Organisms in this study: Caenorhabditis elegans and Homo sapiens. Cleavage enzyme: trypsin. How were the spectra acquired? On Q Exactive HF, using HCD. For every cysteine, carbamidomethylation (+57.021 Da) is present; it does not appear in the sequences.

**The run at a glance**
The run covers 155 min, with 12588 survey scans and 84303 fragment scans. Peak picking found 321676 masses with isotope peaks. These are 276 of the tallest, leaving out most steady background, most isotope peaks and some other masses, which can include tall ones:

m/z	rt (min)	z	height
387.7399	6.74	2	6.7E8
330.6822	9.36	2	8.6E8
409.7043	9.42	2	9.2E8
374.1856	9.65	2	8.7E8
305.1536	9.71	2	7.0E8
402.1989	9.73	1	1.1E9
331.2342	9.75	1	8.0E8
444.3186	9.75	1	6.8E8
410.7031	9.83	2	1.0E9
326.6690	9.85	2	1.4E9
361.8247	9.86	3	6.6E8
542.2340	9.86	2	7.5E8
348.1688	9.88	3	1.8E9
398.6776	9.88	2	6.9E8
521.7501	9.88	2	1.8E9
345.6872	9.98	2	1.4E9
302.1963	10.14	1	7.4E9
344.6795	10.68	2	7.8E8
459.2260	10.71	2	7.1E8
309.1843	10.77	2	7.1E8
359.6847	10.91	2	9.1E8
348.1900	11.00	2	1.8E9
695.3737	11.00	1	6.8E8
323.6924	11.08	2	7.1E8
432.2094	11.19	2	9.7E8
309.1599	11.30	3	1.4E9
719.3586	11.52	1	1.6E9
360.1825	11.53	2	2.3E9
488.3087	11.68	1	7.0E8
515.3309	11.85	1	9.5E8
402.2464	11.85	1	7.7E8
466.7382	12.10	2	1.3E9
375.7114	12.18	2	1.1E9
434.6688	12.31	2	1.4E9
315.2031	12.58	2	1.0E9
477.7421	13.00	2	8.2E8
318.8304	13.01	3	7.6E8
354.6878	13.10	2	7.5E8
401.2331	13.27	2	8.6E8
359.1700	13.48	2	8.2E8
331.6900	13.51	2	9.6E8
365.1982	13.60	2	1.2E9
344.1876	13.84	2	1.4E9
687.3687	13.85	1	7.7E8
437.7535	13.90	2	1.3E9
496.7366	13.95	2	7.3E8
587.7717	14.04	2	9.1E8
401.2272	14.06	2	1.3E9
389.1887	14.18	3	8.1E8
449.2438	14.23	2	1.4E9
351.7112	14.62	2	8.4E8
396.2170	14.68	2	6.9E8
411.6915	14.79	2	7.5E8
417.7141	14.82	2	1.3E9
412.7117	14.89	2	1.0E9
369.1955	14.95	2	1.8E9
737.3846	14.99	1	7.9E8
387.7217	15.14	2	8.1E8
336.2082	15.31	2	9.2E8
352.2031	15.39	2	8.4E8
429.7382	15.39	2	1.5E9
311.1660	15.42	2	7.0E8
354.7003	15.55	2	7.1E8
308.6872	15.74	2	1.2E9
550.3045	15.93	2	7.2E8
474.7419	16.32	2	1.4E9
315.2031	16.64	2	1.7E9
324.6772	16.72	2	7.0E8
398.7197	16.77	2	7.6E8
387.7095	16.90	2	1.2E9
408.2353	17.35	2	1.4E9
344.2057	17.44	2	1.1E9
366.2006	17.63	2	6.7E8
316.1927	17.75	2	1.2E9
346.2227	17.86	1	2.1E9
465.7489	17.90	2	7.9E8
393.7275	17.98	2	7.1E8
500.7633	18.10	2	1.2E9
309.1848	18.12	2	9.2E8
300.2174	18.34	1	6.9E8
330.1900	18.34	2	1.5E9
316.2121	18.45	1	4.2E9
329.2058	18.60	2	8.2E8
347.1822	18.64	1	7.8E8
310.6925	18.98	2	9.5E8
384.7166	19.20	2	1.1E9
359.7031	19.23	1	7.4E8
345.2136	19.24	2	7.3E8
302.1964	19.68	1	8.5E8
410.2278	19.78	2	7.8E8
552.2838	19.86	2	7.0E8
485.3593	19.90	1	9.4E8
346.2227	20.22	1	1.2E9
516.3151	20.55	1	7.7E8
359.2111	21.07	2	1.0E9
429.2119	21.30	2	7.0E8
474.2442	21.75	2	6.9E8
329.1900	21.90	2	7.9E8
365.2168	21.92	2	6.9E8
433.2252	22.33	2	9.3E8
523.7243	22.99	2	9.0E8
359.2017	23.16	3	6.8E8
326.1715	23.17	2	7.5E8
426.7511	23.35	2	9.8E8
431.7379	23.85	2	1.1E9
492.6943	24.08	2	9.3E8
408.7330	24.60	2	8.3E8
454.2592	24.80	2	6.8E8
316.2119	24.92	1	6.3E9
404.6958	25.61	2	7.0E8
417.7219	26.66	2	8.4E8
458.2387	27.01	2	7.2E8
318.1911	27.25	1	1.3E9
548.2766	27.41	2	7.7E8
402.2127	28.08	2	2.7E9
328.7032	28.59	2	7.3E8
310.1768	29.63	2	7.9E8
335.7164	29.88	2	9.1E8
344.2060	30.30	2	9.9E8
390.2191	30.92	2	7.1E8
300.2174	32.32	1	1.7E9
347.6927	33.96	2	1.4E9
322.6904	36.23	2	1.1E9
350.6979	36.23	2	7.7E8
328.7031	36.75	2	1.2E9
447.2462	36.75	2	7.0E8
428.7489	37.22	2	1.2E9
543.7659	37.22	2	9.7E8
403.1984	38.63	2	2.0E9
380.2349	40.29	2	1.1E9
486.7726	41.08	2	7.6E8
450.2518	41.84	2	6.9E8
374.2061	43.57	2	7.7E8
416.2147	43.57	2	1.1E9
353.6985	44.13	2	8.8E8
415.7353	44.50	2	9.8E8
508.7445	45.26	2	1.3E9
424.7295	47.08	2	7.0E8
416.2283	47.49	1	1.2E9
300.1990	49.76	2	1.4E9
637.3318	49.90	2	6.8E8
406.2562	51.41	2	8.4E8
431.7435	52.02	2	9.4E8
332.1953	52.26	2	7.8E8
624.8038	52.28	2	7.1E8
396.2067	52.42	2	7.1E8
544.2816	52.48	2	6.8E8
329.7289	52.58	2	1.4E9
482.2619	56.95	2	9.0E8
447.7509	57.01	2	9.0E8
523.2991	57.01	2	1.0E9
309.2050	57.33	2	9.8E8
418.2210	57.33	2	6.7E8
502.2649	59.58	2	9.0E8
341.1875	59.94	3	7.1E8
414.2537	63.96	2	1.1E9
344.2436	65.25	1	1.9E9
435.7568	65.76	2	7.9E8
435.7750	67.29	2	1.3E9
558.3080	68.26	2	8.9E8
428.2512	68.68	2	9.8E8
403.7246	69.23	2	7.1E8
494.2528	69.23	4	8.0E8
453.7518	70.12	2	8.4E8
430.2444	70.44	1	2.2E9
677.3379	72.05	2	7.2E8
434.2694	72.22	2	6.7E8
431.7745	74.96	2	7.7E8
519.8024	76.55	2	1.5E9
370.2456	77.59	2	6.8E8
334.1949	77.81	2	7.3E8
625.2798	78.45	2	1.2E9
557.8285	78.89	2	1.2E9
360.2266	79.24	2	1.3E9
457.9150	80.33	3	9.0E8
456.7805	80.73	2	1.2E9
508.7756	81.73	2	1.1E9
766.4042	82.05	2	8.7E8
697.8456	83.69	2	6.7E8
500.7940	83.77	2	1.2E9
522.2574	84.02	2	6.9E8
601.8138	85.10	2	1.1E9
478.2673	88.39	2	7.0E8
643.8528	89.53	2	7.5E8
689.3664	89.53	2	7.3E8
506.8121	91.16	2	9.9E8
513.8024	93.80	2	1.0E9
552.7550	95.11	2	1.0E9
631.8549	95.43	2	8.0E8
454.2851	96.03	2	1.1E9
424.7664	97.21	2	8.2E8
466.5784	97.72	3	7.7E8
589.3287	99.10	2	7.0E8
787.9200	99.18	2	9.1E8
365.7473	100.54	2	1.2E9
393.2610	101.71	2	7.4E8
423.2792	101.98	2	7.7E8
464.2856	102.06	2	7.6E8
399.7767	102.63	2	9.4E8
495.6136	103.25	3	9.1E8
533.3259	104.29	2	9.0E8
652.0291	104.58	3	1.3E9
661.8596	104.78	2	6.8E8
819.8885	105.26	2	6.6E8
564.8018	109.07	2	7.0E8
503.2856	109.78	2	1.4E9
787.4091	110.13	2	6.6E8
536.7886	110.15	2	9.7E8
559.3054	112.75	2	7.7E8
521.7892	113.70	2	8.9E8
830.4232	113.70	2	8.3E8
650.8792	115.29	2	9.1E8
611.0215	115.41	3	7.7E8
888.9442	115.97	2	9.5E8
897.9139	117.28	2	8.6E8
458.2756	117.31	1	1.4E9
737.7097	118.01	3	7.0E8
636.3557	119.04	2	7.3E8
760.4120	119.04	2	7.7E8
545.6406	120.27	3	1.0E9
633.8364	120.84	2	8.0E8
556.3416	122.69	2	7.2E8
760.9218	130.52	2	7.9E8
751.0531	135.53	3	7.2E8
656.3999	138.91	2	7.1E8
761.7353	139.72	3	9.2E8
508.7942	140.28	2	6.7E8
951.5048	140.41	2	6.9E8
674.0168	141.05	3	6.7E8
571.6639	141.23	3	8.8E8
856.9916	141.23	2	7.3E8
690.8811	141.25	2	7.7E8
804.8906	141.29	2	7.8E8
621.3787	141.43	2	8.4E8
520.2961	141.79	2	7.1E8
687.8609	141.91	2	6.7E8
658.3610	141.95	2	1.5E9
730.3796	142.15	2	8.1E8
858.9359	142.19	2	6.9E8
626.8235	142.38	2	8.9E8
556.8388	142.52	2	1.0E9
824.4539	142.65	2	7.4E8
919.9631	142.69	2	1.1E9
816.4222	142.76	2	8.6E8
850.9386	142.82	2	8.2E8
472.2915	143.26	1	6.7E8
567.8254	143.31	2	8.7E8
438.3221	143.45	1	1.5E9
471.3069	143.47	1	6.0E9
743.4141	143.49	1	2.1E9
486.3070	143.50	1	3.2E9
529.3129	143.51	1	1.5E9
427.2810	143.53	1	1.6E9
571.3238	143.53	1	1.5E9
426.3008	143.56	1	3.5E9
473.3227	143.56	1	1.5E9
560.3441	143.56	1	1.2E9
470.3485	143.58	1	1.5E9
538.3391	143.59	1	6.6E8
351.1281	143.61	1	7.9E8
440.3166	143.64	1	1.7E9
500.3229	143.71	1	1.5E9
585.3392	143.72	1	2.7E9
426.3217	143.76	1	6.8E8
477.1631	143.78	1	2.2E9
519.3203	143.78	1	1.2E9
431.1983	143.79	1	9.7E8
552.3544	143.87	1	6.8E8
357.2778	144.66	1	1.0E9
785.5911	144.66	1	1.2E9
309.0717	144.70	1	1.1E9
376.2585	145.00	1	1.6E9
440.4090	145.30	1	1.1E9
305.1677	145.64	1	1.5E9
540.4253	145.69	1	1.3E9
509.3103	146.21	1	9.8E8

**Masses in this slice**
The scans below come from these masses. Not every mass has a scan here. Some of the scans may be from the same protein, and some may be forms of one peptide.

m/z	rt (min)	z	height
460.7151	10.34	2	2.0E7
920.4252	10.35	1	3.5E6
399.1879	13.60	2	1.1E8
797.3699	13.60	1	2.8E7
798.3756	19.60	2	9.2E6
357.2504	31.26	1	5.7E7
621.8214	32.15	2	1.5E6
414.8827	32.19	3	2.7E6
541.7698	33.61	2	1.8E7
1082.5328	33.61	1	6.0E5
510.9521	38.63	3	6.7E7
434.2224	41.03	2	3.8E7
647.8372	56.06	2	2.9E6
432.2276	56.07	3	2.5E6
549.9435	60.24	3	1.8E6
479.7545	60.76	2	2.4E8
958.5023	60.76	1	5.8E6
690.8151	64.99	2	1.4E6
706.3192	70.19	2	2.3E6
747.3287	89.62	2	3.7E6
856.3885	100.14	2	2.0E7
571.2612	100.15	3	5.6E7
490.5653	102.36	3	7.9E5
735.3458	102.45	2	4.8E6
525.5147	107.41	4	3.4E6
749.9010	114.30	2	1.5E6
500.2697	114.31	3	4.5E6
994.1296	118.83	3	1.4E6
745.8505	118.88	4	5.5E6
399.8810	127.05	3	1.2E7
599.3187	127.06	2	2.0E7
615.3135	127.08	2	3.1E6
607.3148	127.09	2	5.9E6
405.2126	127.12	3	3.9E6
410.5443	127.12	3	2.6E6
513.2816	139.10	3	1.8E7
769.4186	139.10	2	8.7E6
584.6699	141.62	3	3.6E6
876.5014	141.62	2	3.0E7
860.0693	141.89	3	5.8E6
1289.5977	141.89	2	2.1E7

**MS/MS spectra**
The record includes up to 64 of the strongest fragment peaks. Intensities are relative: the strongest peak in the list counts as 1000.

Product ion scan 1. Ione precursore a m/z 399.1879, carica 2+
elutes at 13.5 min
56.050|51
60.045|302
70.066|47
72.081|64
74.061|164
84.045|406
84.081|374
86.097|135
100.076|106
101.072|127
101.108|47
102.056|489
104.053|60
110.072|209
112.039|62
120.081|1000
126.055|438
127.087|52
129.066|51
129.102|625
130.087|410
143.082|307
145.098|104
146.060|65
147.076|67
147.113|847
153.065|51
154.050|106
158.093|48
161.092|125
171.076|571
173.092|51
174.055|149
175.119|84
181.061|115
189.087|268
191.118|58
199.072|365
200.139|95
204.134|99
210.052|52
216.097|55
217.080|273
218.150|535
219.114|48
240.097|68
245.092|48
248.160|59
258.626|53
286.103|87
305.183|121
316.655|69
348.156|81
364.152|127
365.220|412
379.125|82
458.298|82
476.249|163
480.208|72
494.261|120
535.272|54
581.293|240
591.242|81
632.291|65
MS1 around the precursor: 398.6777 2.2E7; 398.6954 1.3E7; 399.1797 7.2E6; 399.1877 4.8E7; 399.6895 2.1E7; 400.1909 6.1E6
Identified fragments: 147.113: y1 +K | 218.150: y2 +A | 365.220: y3 +F | 494.261: y4 +E | 581.293: y5 +S | 217.080: b2 +ES | 129.102: y1-H2O | 130.087: y1-NH3 | 200.139: y2-H2O | 476.249: y4-H2O | 199.072: b2-H2O | 286.103: b3-H2O | 102.056: a1 | 189.087: a2 | 191.118: int FA-CO | 219.114: int FA | 348.156: int EFA | 364.152: int SEF | 60.045: S immonium | 84.045: E-H2O immonium | 84.081: K-NH3 immonium | 101.108: K immonium | 120.081: F immonium
Rank 1: ESSEFAK
Assignment confidence: confident, 99%
Could also be: n/a
Source protein: Protein disulfide-isomerase 2 (pdi-2, Q17770)

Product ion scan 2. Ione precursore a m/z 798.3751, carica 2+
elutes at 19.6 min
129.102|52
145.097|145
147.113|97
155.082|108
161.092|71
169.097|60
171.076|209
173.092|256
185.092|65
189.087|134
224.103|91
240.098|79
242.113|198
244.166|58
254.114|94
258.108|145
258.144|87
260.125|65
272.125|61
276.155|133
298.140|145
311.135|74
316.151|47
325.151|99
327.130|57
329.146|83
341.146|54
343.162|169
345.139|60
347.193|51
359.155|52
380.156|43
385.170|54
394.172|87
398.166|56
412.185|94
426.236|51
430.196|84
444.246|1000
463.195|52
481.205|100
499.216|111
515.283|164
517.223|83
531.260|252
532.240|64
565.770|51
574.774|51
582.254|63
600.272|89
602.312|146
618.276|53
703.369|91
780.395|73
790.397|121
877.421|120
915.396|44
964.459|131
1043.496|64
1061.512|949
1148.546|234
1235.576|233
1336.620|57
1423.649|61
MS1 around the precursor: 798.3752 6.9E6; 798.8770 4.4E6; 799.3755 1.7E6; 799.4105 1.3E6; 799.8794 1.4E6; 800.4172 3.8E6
Identified fragments: 147.113: y1 +K | 276.155: y2 +E | 347.193: y3 +A | 444.246: y4 +P | 515.283: y5 +A | 602.312: y6 +S | 703.369: y7 +T | 790.397: y8 +S | 877.421: y9 +S | 964.459: y10 +S | 1061.512: y11 +P | 531.260: y11²⁺ | 1148.546: y12 +S | 574.774: y12²⁺ | 1235.576: y13 +S | 1336.620: y14 +T | 1423.649: y15 +S | 173.092: b2 +AT | 260.125: b3 +S | 129.102: y1-H2O | 258.144: y2-H2O | 426.236: y4-H2O | 1043.496: y11-H2O | 565.770: y12-H2O²⁺ | 155.082: b2-H2O | 242.113: b3-H2O | 343.162: b4-H2O | 430.196: b5-H2O | 517.223: b6-H2O | 145.097: a2 | 161.092: int TS-CO | 169.097: int AP | 171.076: int TS-H2O | 185.092: int SP | 189.087: int TS | 254.114: int SSP-H2O | 272.125: int SSP | 298.140: int PAE | 359.155: int SSPS
Rank 1: ATSTSSPSSSTSAPAEK
Assignment confidence: confident, 99%
Could also be: n/a
Source protein: Probable arginine--tRNA ligase, cytoplasmic (rars-1, Q19825)

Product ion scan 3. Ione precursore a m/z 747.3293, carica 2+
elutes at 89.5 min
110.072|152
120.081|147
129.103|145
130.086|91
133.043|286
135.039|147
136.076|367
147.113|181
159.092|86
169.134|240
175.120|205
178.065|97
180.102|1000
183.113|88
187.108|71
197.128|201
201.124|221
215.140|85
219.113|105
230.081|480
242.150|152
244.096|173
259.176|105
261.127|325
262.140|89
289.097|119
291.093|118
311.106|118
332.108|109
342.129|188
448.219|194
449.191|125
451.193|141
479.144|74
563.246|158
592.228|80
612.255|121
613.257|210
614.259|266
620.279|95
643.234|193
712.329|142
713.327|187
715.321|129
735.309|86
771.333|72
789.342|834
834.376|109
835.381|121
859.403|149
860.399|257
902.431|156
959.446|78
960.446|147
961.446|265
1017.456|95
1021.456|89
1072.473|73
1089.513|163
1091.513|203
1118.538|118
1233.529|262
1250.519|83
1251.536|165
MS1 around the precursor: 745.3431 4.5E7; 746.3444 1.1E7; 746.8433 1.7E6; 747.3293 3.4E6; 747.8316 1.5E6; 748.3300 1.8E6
Identified fragments: 147.113: y1 +K | 262.140: y2 +D | 448.219: y3 +W | 563.246: y4 +D | 789.342: y6 +PE | 902.431: y7 +I | 1017.456: y8 +D | 1233.529: y10 +SE | 261.127: b2 +LM[Oxidation] | 592.228: b5 +SED | 129.103: y1-H2O | 130.086: y1-NH3 | 771.333: y6-H2O | 197.128: b2-CH4SO | 332.108: int SED | 342.129: int PED | 479.144: int M[Oxidation]SED | 643.234: int PEDWD | 159.092: W immonium
Rank 1: LM[Oxidation]SEDIPEDWDK
Assignment confidence: confident, 99%
Could also be: n/a
Source protein: Protein disulfide-isomerase 2 (pdi-2, Q17770)

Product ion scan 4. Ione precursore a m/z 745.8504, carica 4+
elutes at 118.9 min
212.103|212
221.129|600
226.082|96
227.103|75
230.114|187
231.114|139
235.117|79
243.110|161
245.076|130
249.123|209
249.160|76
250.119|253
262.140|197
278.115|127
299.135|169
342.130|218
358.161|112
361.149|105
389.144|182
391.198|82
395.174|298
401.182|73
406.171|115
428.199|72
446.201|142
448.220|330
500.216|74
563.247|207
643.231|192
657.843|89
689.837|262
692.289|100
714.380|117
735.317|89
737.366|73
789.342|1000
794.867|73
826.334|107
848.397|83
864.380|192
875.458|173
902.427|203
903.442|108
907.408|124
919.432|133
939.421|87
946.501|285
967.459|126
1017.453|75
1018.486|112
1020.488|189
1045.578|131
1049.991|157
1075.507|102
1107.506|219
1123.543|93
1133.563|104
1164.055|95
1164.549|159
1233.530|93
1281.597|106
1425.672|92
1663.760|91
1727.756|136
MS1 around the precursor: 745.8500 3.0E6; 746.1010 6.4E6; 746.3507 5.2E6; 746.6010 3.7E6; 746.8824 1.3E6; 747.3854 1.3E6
Compared with scan 3, this peptide measures about 1486.73 Da heavier. The peaks in common include scan 3's y2, y3, y4, y6, y7, y8 and y10.
Identified fragments: 262.140: y2 +DK | 448.220: y3 +W | 563.247: y4 +D | 692.289: y5 +E | 789.342: y6 +P | 395.174: y6²⁺ | 902.427: y7 +I | 1017.453: y8 +D | 1233.530: y10 +SE | 1727.756: y14 | 864.380: y14²⁺ | 1049.991: y18²⁺ | 1107.506: y19²⁺ +D | 1164.055: y20²⁺ +L | 249.123: b2 +FT | 939.421: b8 | 1663.760: y14-CH4SO | 919.432: y15-H2O²⁺ | 1075.507: y19-CH4SO²⁺ | 231.114: b2-H2O | 221.129: a2 | 212.103: int TQ-H2O | 227.103: int PE | 230.114: int TQ | 235.117: int PH | 243.110: int QN | 245.076: int ED | 250.119: int NY-CO | 278.115: int NY | 342.130: int PED | 358.161: int EDI | 391.198: int NYL | 406.171: int QNY | 1164.549: y20²⁺ 13C
Rank 1: FTQNYLDGSVKPHLM[Oxidation]SEDIPEDWDK
Assignment confidence: confident, 99%
Could also be: n/a
Source protein: Protein disulfide-isomerase 2 (pdi-2, Q17770)

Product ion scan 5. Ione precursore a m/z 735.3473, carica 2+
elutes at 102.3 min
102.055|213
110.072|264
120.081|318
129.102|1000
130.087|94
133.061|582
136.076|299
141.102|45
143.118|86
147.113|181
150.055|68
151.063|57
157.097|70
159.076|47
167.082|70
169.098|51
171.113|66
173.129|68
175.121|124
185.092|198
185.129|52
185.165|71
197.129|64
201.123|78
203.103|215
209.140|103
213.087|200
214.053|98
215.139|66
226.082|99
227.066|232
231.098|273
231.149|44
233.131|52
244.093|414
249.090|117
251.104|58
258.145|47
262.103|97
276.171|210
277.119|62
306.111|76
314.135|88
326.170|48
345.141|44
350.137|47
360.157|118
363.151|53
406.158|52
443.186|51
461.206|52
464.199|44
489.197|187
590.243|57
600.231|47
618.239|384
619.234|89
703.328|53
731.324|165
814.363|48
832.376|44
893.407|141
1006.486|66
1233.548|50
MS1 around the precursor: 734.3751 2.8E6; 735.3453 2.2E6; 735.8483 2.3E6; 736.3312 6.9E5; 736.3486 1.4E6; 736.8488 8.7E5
Identified fragments: 133.061: y1 +N | 262.103: y2 +E | 363.151: y3 +T | 464.199: y4 +T | 276.171: b2 +FK | 893.407: b7 | 1006.486: b8 +I | 244.093: y2-H2O | 345.141: y3-H2O | 360.157: int PDF | 489.197: int PDFE | 618.239: int PDFEE | 731.324: int PDFEEI | 102.055: E immonium | 120.081: F immonium
Rank 1: FKPDFEEITTEN
Assignment confidence: confident, 99%
Could also be: n/a
Source protein: Protein disulfide-isomerase 2 (pdi-2, Q17770)

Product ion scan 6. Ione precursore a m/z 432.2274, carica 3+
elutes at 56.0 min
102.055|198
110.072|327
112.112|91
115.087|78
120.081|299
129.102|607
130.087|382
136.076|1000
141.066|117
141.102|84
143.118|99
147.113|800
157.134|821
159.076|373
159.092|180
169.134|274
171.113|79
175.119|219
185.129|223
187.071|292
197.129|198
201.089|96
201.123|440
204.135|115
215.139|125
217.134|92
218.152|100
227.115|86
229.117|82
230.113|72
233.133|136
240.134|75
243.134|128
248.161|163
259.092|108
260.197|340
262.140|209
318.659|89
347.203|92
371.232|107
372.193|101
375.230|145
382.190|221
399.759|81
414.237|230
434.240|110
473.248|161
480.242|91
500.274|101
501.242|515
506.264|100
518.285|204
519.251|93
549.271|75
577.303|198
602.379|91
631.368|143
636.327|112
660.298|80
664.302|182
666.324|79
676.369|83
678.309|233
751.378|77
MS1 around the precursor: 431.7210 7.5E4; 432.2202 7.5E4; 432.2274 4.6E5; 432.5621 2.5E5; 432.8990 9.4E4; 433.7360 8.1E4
Identified fragments: 147.113: y1 +K | 260.197: y2 +L | 518.285: y4 +EE | 631.368: y5 +L | 501.242: b4 | 664.302: b5 +Y | 129.102: y1-H2O | 130.087: y1-NH3 | 371.232: y3-H2O | 500.274: y4-H2O | 227.115: b2-NH3 | 473.248: a4 | 102.055: E immonium | 136.076: Y immonium
Rank 1: SRQEYLEELK
Assignment confidence: confident, 99%
Could also be: n/a
Source protein: Uncharacterized protein ZK1073.1 (ZK1073.1, O02485)

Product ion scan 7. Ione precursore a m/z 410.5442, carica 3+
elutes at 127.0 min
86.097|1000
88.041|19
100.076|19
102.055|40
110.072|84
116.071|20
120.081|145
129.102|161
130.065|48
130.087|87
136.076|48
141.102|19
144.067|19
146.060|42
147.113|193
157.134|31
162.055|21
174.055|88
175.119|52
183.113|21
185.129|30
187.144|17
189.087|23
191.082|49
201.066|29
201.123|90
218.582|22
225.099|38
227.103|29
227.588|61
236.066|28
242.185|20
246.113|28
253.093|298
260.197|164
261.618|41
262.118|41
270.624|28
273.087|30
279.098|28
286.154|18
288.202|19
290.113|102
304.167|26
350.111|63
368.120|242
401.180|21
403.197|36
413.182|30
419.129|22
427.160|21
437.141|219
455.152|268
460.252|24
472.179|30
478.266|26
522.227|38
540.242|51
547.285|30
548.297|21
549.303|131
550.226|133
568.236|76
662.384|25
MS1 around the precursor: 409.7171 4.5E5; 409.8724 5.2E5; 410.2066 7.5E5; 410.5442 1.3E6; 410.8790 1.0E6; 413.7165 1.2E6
Identified fragments: 147.113: y1 +K | 260.197: y2 +L | 478.266: y3 +W[Dioxidation] | 549.303: y4 +A | 662.384: y5 +I | 253.093: b2 +DH | 368.120: b3 +D | 455.152: b4 +S | 568.236: b5 +I | 129.102: y1-H2O | 130.087: y1-NH3 | 242.185: y2-H2O | 460.252: y3-H2O | 350.111: b3-H2O | 437.141: b4-H2O | 550.226: b5-H2O | 88.041: a1 | 225.099: a2 | 427.160: a4 | 540.242: a5 | 157.134: int IA-CO | 183.113: int SI-H2O | 185.129: int IA | 201.123: int SI | 262.118: int AW[Dioxidation]-CO | 290.113: int AW[Dioxidation] | 403.197: int IAW[Dioxidation] | 86.097: L/I immonium | 110.072: H immonium
Rank 1: DHDSIIAW[Dioxidation]LK
Assignment confidence: fairly confident, 90%
Could also be: n/a
Source protein: Protein disulfide-isomerase 2 (pdi-2, Q17770)

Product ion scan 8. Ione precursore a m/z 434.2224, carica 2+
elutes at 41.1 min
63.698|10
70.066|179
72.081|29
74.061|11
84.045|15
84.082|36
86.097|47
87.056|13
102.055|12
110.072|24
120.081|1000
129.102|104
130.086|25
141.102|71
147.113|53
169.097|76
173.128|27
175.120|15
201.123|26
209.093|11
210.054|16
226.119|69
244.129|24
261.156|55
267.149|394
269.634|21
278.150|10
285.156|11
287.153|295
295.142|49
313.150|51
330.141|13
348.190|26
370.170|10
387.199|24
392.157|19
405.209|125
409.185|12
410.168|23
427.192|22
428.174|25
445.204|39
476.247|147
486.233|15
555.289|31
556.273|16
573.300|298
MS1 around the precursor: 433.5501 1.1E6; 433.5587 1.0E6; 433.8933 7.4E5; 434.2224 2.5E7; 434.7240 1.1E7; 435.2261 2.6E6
Identified fragments: 147.113: y1 +K | 261.156: y2 +N | 348.190: y3 +S | 405.209: y4 +G | 476.247: y5 +A | 573.300: y6 +P | 287.153: y6²⁺ | 295.142: b2 +FF | 129.102: y1-H2O | 130.086: y1-NH3 | 244.129: y2-NH3 | 387.199: y4-H2O | 555.289: y6-H2O | 556.273: y6-NH3 | 278.150: y6-H2O²⁺ | 267.149: a2 | 141.102: int PA-CO | 169.097: int PA | 226.119: int PAG | 313.150: int PAGS | 330.141: int AGSN | 427.192: int PAGSN | 70.066: P immonium | 84.082: K-NH3 immonium | 87.056: N immonium | 120.081: F immonium
Rank 1: FFPAGSNK
Assignment confidence: confident, 99%
Could also be: n/a
Source protein: Protein disulfide-isomerase 2 (pdi-2, Q17770)

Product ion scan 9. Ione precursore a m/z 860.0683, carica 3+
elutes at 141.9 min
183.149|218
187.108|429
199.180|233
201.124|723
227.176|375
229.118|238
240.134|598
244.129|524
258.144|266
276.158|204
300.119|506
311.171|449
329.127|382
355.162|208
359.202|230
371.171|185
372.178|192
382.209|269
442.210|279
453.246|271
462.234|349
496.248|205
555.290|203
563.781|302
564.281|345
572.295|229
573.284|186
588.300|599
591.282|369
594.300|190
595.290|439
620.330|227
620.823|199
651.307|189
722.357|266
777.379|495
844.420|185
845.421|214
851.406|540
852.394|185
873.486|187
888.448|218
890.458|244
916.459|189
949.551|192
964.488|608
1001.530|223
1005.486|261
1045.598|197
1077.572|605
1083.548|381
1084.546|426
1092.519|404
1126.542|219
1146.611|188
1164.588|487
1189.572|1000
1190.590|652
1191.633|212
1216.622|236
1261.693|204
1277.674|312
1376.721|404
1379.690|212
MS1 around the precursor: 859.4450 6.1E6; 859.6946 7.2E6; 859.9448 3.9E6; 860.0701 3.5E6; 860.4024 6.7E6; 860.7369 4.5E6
Identified fragments: 276.158: y2 +EK | 462.234: y3 +W | 591.282: y4 +E | 777.379: y6 +SV | 890.458: y7 +I | 1005.486: y8 +D | 1092.519: y9 +S | 1189.572: y10 +P | 595.290: y10²⁺ | 187.108: b2 +SV | 258.144: y2-H2O | 844.420: b8-CH4SO | 300.119: int PSD
Rank 1: SVSLTCM[Oxidation]INGFYPSDISVEWEK
Assignment confidence: fairly confident, 90%
Could also be: n/a
Likely interfering peptide: TAAVDALLIEQFNTGR (2+, m/z 859.96): 244.129: b3 | 594.300: y5 | 722.357: y6 | 964.488: y8 | 1077.572: y9 | 1261.693: y11 | 1376.721: y12

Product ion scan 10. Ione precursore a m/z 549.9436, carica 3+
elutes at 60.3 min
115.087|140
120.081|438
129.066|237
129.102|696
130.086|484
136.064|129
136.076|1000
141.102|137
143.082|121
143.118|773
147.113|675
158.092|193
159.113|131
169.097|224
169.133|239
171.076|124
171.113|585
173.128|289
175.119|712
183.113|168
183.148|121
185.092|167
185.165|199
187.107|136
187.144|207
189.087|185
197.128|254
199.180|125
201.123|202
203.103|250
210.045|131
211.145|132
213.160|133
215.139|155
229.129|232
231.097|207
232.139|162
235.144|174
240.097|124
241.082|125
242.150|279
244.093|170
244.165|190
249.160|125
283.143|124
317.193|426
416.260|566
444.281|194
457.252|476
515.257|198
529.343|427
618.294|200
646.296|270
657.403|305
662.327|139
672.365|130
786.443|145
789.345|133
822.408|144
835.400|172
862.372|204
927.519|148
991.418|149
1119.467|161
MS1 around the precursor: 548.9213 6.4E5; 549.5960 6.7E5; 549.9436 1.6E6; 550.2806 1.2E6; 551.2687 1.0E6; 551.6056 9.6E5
Identified fragments: 175.119: y1 +R | 317.193: y3 +AA | 416.260: y4 +V | 529.343: y5 +L | 657.403: y6 +Q | 786.443: y7 +E | 515.257: b5 | 646.296: b6 +M | 862.372: b8 +SE | 991.418: b9 +E | 1119.467: b10 +Q | 158.092: y1-NH3 | 229.129: y2-NH3 | 242.150: int VAA
Rank 1: GRETAMSEEQLVAAR
Assignment confidence: confident, 99%
Could also be: n/a
Source protein: Probable arginine--tRNA ligase, cytoplasmic (rars-1, Q19825)

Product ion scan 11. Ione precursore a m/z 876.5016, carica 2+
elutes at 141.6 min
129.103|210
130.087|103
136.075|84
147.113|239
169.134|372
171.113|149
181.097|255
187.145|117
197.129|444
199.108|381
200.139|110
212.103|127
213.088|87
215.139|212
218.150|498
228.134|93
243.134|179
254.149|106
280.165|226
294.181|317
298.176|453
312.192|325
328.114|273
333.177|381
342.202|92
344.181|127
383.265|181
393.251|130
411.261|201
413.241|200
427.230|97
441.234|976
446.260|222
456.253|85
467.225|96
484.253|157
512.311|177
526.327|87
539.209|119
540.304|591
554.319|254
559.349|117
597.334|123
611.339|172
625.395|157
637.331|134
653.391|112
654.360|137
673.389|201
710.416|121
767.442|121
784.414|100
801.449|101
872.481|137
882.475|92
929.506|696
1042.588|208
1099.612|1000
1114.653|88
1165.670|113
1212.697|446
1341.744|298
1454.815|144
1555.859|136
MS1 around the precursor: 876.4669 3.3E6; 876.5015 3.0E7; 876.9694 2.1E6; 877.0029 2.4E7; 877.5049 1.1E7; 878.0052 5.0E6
Identified fragments: 147.113: y1 +K | 218.150: y2 +A | 333.177: y3 +D | 446.260: y4 +I | 559.349: y5 +L | 673.389: y6 +N | 801.449: y7 +Q | 872.481: y8 +A | 929.506: y9 +G | 1042.588: y10 +I | 1099.612: y11 +G | 1212.697: y12 +I | 1341.744: y13 +E | 1454.815: y14 +L | 1555.859: y15 +T | 197.129: b2 +VP | 298.176: b3 +T | 411.261: b4 +L | 540.304: b5 +E | 653.391: b6 +I | 710.416: b7 +G | 129.103: y1-H2O | 130.087: y1-NH3 | 200.139: y2-H2O | 784.414: y7-NH3 | 456.253: y9-H2O²⁺ | 280.165: b3-H2O | 393.251: b4-H2O | 169.134: a2 | 383.265: a4 | 512.311: a5 | 625.395: a6 | 171.113: int IG | 181.097: int PT-H2O | 187.145: int TL-CO | 199.108: int PT | 215.139: int TL | 228.134: int NL | 243.134: int LE | 294.181: int PTL-H2O | 312.192: int PTL | 342.202: int LID | 344.181: int TLE | 413.241: int LEIG | 427.230: int AQNL | 441.234: int PTLE | 554.319: int PTLEI | 611.339: int PTLEIG
Rank 1: VPTLEIGIGAQNLIDAK
Assignment confidence: confident, 99%
Could also be: n/a
Source protein: Eukaryotic translation initiation factor 2 subunit 2 (eif-2beta, Q21230)

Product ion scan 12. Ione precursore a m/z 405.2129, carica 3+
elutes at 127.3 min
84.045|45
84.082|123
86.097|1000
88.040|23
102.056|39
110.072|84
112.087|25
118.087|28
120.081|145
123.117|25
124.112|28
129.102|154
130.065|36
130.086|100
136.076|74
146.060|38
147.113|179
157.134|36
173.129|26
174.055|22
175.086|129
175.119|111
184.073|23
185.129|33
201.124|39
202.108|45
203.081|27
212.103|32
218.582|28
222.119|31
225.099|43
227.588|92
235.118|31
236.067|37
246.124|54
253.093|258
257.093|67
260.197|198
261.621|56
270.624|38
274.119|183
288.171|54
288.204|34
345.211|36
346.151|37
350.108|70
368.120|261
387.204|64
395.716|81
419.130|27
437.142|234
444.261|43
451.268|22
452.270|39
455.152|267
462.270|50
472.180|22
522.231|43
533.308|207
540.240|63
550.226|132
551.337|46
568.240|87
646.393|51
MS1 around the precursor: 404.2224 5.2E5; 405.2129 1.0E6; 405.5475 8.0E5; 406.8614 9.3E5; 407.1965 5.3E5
Compared with scan 7, the neutral mass is about 15.99 Da lighter. Recurring here: that scan's b2, b3, b4, b5, y1 and y2. Moved by the same mass: that scan's y3 to 462.270, y4 to 533.308, y5 to 646.393.
Identified fragments: 147.113: y1 +K | 260.197: y2 +L | 462.270: y3 +W[Oxidation] | 533.308: y4 +A | 646.393: y5 +I | 253.093: b2 +DH | 368.120: b3 +D | 455.152: b4 +S | 568.240: b5 +I | 129.102: y1-H2O | 130.086: y1-NH3 | 444.261: y3-H2O | 350.108: b3-H2O | 437.142: b4-H2O | 550.226: b5-H2O | 88.040: a1 | 225.099: a2 | 540.240: a5 | 157.134: int IA-CO | 173.129: int SI-CO | 185.129: int IA | 201.124: int SI | 246.124: int AW[Oxidation]-CO | 274.119: int AW[Oxidation] | 387.204: int IAW[Oxidation] | 84.082: K-NH3 immonium | 86.097: L/I immonium | 110.072: H immonium
Rank 1: DHDSIIAW[Oxidation]LK
Assignment confidence: fairly confident, 90%
Could also be: n/a
Source protein: Protein disulfide-isomerase 2 (pdi-2, Q17770)

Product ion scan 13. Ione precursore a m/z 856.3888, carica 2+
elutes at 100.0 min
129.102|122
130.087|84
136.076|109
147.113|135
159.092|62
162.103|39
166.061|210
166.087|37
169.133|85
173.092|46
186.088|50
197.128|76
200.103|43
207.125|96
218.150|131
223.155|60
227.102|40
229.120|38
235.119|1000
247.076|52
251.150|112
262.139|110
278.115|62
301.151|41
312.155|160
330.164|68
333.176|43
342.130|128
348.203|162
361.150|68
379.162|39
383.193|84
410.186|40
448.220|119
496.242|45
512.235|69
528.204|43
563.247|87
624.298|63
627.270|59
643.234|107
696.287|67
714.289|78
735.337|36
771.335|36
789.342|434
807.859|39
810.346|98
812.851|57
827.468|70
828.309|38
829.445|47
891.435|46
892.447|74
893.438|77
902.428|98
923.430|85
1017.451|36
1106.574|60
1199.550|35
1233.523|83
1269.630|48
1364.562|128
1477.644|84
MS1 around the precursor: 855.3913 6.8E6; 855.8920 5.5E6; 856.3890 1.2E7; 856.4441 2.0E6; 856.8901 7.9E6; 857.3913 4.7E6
Relative to scan 3, this peptide measures about 218.12 Da heavier. Recurring here: that scan's y1, y2, y3, y4, y6, y7, y8 and y10. Shifted by that mass: scan 3's b5 to 810.346 (b7 here).
Identified fragments: 147.113: y1 +K | 262.139: y2 +D | 448.220: y3 +W | 563.247: y4 +D | 789.342: y6 +PE | 902.428: y7 +I | 1017.451: y8 +D | 1233.523: y10 +SE | 1364.562: y11 +M | 1477.644: y12 +L | 807.859: y13²⁺ +H | 235.119: b2 +PH | 348.203: b3 +L | 810.346: b7 | 923.430: b8 +I | 129.102: y1-H2O | 130.087: y1-NH3 | 771.335: y6-H2O | 207.125: a2 | 223.155: int HL-CO | 227.102: int PE | 229.120: int DI | 251.150: int HL | 342.130: int PED | 643.234: int PEDWD | 159.092: W immonium
Rank 1: PHLMSEDIPEDWDK
Assignment confidence: confident, 99%
Could also be: n/a
Source protein: Protein disulfide-isomerase 2 (pdi-2, Q17770)

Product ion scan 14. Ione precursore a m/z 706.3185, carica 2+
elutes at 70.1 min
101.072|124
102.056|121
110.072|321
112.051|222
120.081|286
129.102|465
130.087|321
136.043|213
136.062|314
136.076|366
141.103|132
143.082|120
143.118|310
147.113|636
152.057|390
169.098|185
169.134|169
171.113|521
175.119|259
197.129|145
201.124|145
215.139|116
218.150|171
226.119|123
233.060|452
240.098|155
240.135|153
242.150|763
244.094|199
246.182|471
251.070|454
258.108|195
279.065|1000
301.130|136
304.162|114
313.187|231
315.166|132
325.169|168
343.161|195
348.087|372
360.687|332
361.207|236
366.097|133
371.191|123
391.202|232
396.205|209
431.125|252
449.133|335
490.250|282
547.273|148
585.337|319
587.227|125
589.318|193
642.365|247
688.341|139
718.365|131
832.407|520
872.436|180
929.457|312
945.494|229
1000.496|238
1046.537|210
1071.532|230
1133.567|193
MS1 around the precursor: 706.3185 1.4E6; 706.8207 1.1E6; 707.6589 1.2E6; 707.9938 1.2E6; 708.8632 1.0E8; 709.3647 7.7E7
Identified fragments: 147.113: y1 +K | 246.182: y2 +V | 361.207: y3 +D | 490.250: y4 +E | 589.318: y5 +V | 718.365: y6 +E | 832.407: y7 +N | 945.494: y8 +L | 1046.537: y9 +T | 1133.567: y10 +S | 279.065: b2 +M[Dioxidation]D | 366.097: b3 +S | 129.102: y1-H2O | 130.087: y1-NH3 | 348.087: b3-H2O | 449.133: b4-H2O | 136.043: a1 | 251.070: a2 | 343.161: int NEV | 102.056: E immonium
Rank 1: M[Dioxidation]DSTLNEVEDVK
Assignment confidence: fairly confident, 85%
Could also be: n/a
Source protein: Protein disulfide-isomerase 2 (pdi-2, Q17770)

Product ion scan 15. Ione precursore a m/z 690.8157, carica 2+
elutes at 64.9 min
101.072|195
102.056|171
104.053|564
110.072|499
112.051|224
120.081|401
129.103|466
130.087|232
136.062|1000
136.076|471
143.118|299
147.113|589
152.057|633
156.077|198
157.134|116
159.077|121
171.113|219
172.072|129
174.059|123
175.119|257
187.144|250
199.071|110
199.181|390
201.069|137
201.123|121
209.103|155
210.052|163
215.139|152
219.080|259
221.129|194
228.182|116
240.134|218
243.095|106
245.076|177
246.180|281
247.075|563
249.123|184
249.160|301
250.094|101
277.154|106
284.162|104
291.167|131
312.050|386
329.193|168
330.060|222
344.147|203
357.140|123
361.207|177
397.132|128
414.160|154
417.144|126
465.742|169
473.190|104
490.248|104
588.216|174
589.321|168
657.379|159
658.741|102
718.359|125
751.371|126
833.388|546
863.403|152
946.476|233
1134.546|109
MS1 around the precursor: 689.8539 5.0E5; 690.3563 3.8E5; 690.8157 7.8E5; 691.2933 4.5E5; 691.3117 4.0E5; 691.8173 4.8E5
Relative to scan 14, the neutral mass is about 31.01 Da lighter. Shared peaks include scan 14's y1, y2, y3, y4, y5 and y6.
Identified fragments: 147.113: y1 +K | 246.180: y2 +V | 361.207: y3 +D | 490.248: y4 +E | 589.321: y5 +V | 718.359: y6 +E | 833.388: y7 +N[Deamidated] | 946.476: y8 +L | 1134.546: y10 +ST | 247.075: b2 +MD | 129.103: y1-H2O | 130.087: y1-NH3 | 417.144: b4-H2O | 219.080: a2 | 344.147: int N[Deamidated]EV | 473.190: int N[Deamidated]EVE | 102.056: E immonium | 104.053: M immonium
Rank 1: MDSTLN[Deamidated]EVEDVK
Assignment confidence: confident, 99%
Could also be: n/a
Source protein: Protein disulfide-isomerase 2 (pdi-2, Q17770)

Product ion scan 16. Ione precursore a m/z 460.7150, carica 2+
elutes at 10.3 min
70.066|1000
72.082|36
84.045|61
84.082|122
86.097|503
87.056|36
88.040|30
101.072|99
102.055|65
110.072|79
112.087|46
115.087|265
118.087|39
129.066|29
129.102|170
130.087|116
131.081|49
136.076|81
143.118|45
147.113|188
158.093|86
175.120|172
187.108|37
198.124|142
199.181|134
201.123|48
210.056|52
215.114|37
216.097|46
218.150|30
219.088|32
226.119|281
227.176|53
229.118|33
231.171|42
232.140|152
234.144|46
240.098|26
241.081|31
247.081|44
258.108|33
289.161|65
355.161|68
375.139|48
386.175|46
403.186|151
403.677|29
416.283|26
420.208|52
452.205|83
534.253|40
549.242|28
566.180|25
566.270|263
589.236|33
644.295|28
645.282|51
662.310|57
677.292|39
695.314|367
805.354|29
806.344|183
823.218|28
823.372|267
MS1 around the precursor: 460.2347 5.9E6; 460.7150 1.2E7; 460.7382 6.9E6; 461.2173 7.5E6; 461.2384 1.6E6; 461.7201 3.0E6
Identified fragments: 175.120: y1 +R | 232.140: y2 +G | 289.161: y3 +G | 566.270: y5 +YN | 695.314: y6 +E | 823.372: y7 +Q | 226.119: b2 +PQ | 355.161: b3 +E | 158.093: y1-NH3 | 215.114: y2-NH3 | 386.175: y4-NH3 | 549.242: y5-NH3 | 805.354: y7-H2O | 806.344: y7-NH3 | 403.186: y7-H2O²⁺ | 403.677: y7-NH3²⁺ | 198.124: a2 | 452.205: precursor-NH3²⁺ | 240.098: int QE-H2O | 258.108: int QE | 70.066: P immonium | 84.045: E-H2O immonium | 87.056: N immonium | 101.072: Q immonium | 102.055: E immonium | 112.087: R-NH3 immonium | 136.076: Y immonium
Rank 1: PQEYNGGR
Assignment confidence: confident, 99%
Could also be: n/a
Source protein: Protein disulfide-isomerase 2 (pdi-2, Q17770)

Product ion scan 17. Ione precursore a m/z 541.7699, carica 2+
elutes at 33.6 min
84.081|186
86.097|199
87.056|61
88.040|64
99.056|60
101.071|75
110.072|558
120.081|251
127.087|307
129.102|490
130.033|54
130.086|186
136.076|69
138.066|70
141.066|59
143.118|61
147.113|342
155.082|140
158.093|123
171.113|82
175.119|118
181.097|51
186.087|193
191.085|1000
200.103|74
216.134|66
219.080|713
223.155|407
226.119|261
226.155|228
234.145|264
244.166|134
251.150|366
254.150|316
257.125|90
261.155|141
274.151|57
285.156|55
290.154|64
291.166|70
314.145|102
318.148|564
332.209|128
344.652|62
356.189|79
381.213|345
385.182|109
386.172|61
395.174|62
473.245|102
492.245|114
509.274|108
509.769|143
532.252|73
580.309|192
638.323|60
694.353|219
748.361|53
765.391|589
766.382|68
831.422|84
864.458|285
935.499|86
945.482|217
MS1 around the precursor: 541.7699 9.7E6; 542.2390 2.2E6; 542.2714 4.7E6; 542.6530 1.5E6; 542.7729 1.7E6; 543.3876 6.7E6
Identified fragments: 147.113: y1 +K | 234.145: y2 +S | 381.213: y3 +F | 509.274: y4 +Q | 580.309: y5 +A | 694.353: y6 +N | 765.391: y7 +A | 864.458: y8 +V | 935.499: y9 +A | 219.080: b2 +M[Oxidation]A | 318.148: b3 +V | 129.102: y1-H2O | 130.086: y1-NH3 | 216.134: y2-H2O | 492.245: y4-NH3 | 748.361: y7-NH3 | 155.082: b2-CH4SO | 254.150: b3-CH4SO | 638.323: b7-CH4SO | 191.085: a2 | 290.154: a3 | 509.769: precursor-CH4SO²⁺ | 143.118: int AV-CO | 158.093: int AN-CO | 171.113: int AV | 186.087: int AN | 200.103: int AQ | 257.125: int ANA | 285.156: int VAN | 314.145: int NAQ | 385.182: int ANAQ | 84.081: K-NH3 immonium | 87.056: N immonium | 101.071: Q immonium | 120.081: F immonium
Rank 1: M[Oxidation]AVANAQFSK
Assignment confidence: confident, 99%
Could also be: n/a
Source protein: Stress-associated endoplasmic reticulum protein (serp-1.2, Q8MXH3)

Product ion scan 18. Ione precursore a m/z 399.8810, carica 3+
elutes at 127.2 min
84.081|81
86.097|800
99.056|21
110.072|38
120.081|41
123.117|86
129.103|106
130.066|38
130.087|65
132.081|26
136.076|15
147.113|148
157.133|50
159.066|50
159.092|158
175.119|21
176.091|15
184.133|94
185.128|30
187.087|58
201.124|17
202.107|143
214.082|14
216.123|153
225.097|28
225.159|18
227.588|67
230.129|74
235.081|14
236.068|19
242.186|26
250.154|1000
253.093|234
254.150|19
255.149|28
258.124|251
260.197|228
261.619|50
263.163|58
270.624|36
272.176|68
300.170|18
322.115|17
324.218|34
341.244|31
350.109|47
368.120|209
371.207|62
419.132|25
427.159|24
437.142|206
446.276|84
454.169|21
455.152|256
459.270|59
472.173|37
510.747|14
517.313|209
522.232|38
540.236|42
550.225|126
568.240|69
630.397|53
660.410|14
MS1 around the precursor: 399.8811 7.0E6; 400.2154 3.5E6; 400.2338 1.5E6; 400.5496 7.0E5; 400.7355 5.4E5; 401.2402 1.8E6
Against scan 12, this peptide measures about 16.00 Da lighter. The peaks in common include scan 12's b2, b3, b4, b5, y1 and y2. Moved by the same mass: scan 12's y3 to 446.276, y4 to 517.313, y5 to 630.397.
Identified fragments: 147.113: y1 +K | 260.197: y2 +L | 446.276: y3 +W | 517.313: y4 +A | 630.397: y5 +I | 253.093: b2 +DH | 368.120: b3 +D | 455.152: b4 +S | 568.240: b5 +I | 129.103: y1-H2O | 130.087: y1-NH3 | 242.186: y2-H2O | 235.081: b2-H2O | 350.109: b3-H2O | 437.142: b4-H2O | 550.225: b5-H2O | 225.097: a2 | 427.159: a4 | 157.133: int IA-CO | 185.128: int IA | 201.124: int SI | 230.129: int AW-CO | 258.124: int AW | 272.176: int WL-CO | 300.170: int WL | 371.207: int IAW | 84.081: K-NH3 immonium | 86.097: L/I immonium | 110.072: H immonium | 159.092: W immonium
Rank 1: DHDSIIAWLK
Assignment confidence: confident, 99%
Could also be: n/a
Source protein: Protein disulfide-isomerase 2 (pdi-2, Q17770)

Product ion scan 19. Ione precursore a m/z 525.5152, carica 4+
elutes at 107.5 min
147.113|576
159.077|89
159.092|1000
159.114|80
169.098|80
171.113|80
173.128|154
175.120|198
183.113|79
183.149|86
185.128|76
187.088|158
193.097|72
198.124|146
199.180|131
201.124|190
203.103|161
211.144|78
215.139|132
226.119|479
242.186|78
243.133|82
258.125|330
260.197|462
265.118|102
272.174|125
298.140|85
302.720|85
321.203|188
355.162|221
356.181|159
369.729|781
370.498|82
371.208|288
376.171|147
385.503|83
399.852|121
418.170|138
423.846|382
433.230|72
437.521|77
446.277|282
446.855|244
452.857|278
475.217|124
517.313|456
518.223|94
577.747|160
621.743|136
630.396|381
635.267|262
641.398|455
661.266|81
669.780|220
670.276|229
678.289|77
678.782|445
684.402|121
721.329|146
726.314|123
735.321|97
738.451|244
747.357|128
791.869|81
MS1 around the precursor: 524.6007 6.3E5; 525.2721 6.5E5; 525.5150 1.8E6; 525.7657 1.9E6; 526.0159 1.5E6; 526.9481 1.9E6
Compared with scan 18, the neutral mass is about 901.41 Da heavier. Recurring here: scan 18's y1, y2, y3, y4 and y5.
Identified fragments: 147.113: y1 +K | 260.197: y2 +L | 446.277: y3 +W | 517.313: y4 +A | 630.396: y5 +I | 226.119: b2 +PQ | 355.162: b3 +E | 518.223: b4 +Y | 577.747: b10²⁺ | 385.503: b10³⁺ | 635.267: b11²⁺ +D | 423.846: b11³⁺ | 678.782: b12²⁺ +S | 452.857: b12³⁺ | 735.321: b13²⁺ +I | 791.869: b14²⁺ +I | 242.186: y2-H2O | 669.780: b12-H2O²⁺ | 670.276: b12-NH3²⁺ | 726.314: b13-H2O²⁺ | 198.124: a2 | 173.128: int SI-CO | 183.113: int SI-H2O | 185.128: int IA | 201.124: int SI | 258.125: int AW | 371.208: int IAW | 159.092: W immonium
Rank 1: PQEYNGGRDHDSIIAWLK
Assignment confidence: confident, 99%
Could also be: n/a
Source protein: Protein disulfide-isomerase 2 (pdi-2, Q17770)

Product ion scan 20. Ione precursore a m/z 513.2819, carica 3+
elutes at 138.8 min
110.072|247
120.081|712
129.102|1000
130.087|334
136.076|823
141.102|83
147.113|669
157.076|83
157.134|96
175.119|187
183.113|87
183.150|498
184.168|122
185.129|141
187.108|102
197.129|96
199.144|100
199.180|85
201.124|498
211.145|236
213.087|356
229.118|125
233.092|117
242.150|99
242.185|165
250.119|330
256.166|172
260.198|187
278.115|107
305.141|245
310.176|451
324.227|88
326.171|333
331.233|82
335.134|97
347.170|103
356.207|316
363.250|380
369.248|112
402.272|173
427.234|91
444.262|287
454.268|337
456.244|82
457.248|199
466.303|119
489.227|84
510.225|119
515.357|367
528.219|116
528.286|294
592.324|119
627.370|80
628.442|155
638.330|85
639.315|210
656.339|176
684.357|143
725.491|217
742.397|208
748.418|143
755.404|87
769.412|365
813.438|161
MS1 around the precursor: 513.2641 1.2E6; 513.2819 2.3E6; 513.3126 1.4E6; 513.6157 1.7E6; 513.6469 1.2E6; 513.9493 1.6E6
Identified fragments: 147.113: y1 +K | 310.176: y2 +Y | 457.248: y3 +F | 528.286: y4 +A | 656.339: y5 +Q | 242.185: b2 +KL | 454.268: b4 +PD | 769.412: b7 +ISD | 129.102: y1-H2O | 130.087: y1-NH3 | 639.315: y5-NH3 | 326.171: int LPD | 347.170: int QAF | 120.081: F immonium | 136.076: Y immonium
Rank 1: KLPDISDLQAFYK
Assignment confidence: confident, 99%
Could also be: n/a
Source protein: Probable arginine--tRNA ligase, cytoplasmic (rars-1, Q19825)

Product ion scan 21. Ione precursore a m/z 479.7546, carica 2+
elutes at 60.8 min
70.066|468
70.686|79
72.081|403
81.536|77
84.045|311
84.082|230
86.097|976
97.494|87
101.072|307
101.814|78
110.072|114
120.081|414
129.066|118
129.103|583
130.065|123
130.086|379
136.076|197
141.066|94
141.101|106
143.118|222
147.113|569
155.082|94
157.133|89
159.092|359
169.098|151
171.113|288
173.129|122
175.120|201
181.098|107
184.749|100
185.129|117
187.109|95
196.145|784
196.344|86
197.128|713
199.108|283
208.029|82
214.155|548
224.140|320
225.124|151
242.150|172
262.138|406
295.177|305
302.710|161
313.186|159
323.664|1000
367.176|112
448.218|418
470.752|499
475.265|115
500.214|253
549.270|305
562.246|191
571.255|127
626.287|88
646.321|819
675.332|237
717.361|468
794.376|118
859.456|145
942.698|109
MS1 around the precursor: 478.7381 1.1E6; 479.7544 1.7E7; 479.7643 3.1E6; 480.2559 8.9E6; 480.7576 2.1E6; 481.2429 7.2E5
Identified fragments: 147.113: y1 +K | 262.138: y2 +D | 448.218: y3 +W | 549.270: y4 +T | 646.321: y5 +P | 323.664: y5²⁺ | 717.361: y6 +A | 242.150: b2 +QL | 313.186: b3 +A | 129.103: y1-H2O | 130.086: y1-NH3 | 224.140: b2-H2O | 225.124: b2-NH3 | 295.177: b3-H2O | 794.376: b7-H2O | 101.072: a1 | 214.155: a2 | 470.752: precursor-H2O²⁺ | 141.101: int AP-CO | 157.133: int LA-CO | 169.098: int AP | 171.113: int PT-CO | 181.098: int PT-H2O | 185.129: int LA | 199.108: int PT | 500.214: int PTWD | 70.066: P immonium | 84.045: Q-NH3 immonium | 84.082: K-NH3 immonium | 86.097: L/I immonium | 159.092: W immonium
Rank 1: QLAPTWDK
Assignment confidence: confident, 99%
Could also be: n/a
Source protein: Protein disulfide-isomerase 2 (pdi-2, Q17770)

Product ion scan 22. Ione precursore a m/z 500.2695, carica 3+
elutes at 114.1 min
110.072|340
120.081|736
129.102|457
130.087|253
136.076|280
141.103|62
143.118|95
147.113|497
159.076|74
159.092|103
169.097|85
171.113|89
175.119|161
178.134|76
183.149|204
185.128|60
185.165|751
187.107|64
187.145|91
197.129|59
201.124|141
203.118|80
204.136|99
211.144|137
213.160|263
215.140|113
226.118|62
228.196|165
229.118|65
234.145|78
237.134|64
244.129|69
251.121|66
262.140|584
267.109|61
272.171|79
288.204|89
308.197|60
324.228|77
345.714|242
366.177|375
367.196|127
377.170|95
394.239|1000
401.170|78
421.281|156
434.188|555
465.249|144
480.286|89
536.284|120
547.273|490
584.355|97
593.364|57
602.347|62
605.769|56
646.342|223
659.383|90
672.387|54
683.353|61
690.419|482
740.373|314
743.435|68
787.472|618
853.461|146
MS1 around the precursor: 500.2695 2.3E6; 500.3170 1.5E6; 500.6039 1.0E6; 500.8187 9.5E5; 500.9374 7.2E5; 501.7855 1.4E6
Identified fragments: 147.113: y1 +K | 262.140: y2 +D | 377.170: y3 +D | 434.188: y4 +G | 547.273: y5 +L | 646.342: y6 +V | 229.118: b2 +VE | 366.177: b3 +H | 465.249: b4 +V | 536.284: b5 +A | 683.353: b6 +F | 740.373: b7 +G | 853.461: b8 +L | 129.102: y1-H2O | 130.087: y1-NH3 | 244.129: y2-H2O | 201.124: a2 | 143.118: int VA-CO | 171.113: int VA | 185.165: int LV-CO | 213.160: int LV | 237.134: int HV | 267.109: int EH | 401.170: int LGDD | 110.072: H immonium | 120.081: F immonium
Rank 1: VEHVAFGLVLGDDK
Assignment confidence: confident, 99%
Could also be: n/a
Source protein: Probable arginine--tRNA ligase, cytoplasmic (rars-1, Q19825)

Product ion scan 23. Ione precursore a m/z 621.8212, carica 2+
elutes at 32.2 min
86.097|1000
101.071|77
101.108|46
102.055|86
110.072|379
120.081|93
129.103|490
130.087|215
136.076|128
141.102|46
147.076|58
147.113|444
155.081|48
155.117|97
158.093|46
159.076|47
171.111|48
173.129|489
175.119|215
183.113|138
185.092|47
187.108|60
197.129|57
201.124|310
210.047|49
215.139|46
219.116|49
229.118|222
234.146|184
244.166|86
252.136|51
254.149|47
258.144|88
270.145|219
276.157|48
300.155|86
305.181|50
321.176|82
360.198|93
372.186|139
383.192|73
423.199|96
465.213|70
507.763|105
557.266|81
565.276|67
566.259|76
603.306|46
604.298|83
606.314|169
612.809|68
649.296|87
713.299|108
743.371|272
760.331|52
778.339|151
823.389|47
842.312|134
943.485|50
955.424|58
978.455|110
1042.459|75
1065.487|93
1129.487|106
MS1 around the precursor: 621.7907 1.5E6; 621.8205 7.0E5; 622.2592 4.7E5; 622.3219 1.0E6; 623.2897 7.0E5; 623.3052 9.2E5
Identified fragments: 147.113: y1 +K | 234.146: y2 +S | 321.176: y3 +S | 606.314: y6 +GEV | 743.371: y7 +H | 372.186: y7²⁺ | 943.485: y9 +TV | 507.763: y10²⁺ +A | 565.276: y11²⁺ +D | 229.118: b2 +LD | 300.155: b3 +A | 823.389: b8 | 129.103: y1-H2O | 130.087: y1-NH3 | 383.192: b4-H2O | 201.124: a2 | 612.809: precursor-H2O²⁺ | 187.108: int VS | 423.199: int VHGE | 86.097: L/I immonium | 101.108: K immonium | 102.055: E immonium | 110.072: H immonium
Rank 1: LDATVHGEVSSK
Assignment confidence: confident, 99%
Could also be: n/a
Source protein: Protein disulfide-isomerase 2 (pdi-2, Q17770)
Likely interfering peptide: ISSIEM[Oxidation]TCASK (2+, m/z 621.79): 305.181: y3 | 465.213: y4 | 566.259: y5 | 713.299: y6 | 955.424: y8 | 1042.459: y9 | 1129.487: y10

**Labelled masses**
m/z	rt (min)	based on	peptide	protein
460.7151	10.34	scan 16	PQEYNGGR	pdi-2
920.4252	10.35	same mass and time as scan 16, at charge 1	PQEYNGGR	pdi-2
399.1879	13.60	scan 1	ESSEFAK	pdi-2
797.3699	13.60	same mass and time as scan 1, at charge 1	ESSEFAK	pdi-2
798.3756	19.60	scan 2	ATSTSSPSSSTSAPAEK	rars-1
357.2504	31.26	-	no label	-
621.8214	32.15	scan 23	LDATVHGEVSSK	pdi-2
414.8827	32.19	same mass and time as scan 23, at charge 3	LDATVHGEVSSK	pdi-2
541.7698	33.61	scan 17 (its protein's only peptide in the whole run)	M[Oxidation]AVANAQFSK	serp-1.2 (rests on one peptide)
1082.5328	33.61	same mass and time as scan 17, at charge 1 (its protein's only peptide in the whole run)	M[Oxidation]AVANAQFSK	serp-1.2 (rests on one peptide)
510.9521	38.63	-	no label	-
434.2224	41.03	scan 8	FFPAGSNK	pdi-2
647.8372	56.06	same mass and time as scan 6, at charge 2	SRQEYLEELK	ZK1073.1
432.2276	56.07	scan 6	SRQEYLEELK	ZK1073.1
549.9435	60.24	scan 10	GRETAMSEEQLVAAR	rars-1
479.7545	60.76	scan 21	QLAPTWDK	pdi-2
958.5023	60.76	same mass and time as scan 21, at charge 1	QLAPTWDK	pdi-2
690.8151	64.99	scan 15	MDSTLN[Deamidated]EVEDVK	pdi-2
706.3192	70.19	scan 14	M[Dioxidation]DSTLNEVEDVK	pdi-2
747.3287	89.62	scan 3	LM[Oxidation]SEDIPEDWDK	pdi-2
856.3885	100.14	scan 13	PHLMSEDIPEDWDK	pdi-2
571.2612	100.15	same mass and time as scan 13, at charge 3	PHLMSEDIPEDWDK	pdi-2
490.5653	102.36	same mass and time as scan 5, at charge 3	FKPDFEEITTEN	pdi-2
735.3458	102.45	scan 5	FKPDFEEITTEN	pdi-2
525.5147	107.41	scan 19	PQEYNGGRDHDSIIAWLK	pdi-2
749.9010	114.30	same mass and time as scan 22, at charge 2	VEHVAFGLVLGDDK	rars-1
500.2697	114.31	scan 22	VEHVAFGLVLGDDK	rars-1
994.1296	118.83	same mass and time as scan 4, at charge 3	FTQNYLDGSVKPHLM[Oxidation]SEDIPEDWDK	pdi-2
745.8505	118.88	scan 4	FTQNYLDGSVKPHLM[Oxidation]SEDIPEDWDK	pdi-2
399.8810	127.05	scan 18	DHDSIIAWLK	pdi-2
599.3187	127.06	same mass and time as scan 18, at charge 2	DHDSIIAWLK	pdi-2
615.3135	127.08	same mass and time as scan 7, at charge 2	DHDSIIAW[Dioxidation]LK	pdi-2
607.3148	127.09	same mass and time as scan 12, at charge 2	DHDSIIAW[Oxidation]LK	pdi-2
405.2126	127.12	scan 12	DHDSIIAW[Oxidation]LK	pdi-2
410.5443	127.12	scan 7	DHDSIIAW[Dioxidation]LK	pdi-2
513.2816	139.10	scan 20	KLPDISDLQAFYK	rars-1
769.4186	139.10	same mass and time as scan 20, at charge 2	KLPDISDLQAFYK	rars-1
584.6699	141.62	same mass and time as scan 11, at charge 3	VPTLEIGIGAQNLIDAK	eif-2beta
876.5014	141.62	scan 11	VPTLEIGIGAQNLIDAK	eif-2beta
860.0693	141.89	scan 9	SVSLTCM[Oxidation]INGFYPSDISVEWEK	-
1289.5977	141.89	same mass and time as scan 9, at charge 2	SVSLTCM[Oxidation]INGFYPSDISVEWEK	-

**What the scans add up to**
- Scans 1, 3, 4, 5, 7, 8, 12, 13, 14, 15, 16, 18, 19, 21 and 23: 12 peptides of Protein disulfide-isomerase 2 (pdi-2, Q17770). These scans cover residues 81-92, 109-126, 260-266, 323-334, 338-362, 398-405, 421-432 and 441-448 of its 493 residues.
- Scans 2, 10, 20 and 22: 4 peptides of Probable arginine--tRNA ligase, cytoplasmic (rars-1, Q19825). These scans cover residues 82-98, 314-326, 490-503 and 535-549 of its 713 residues.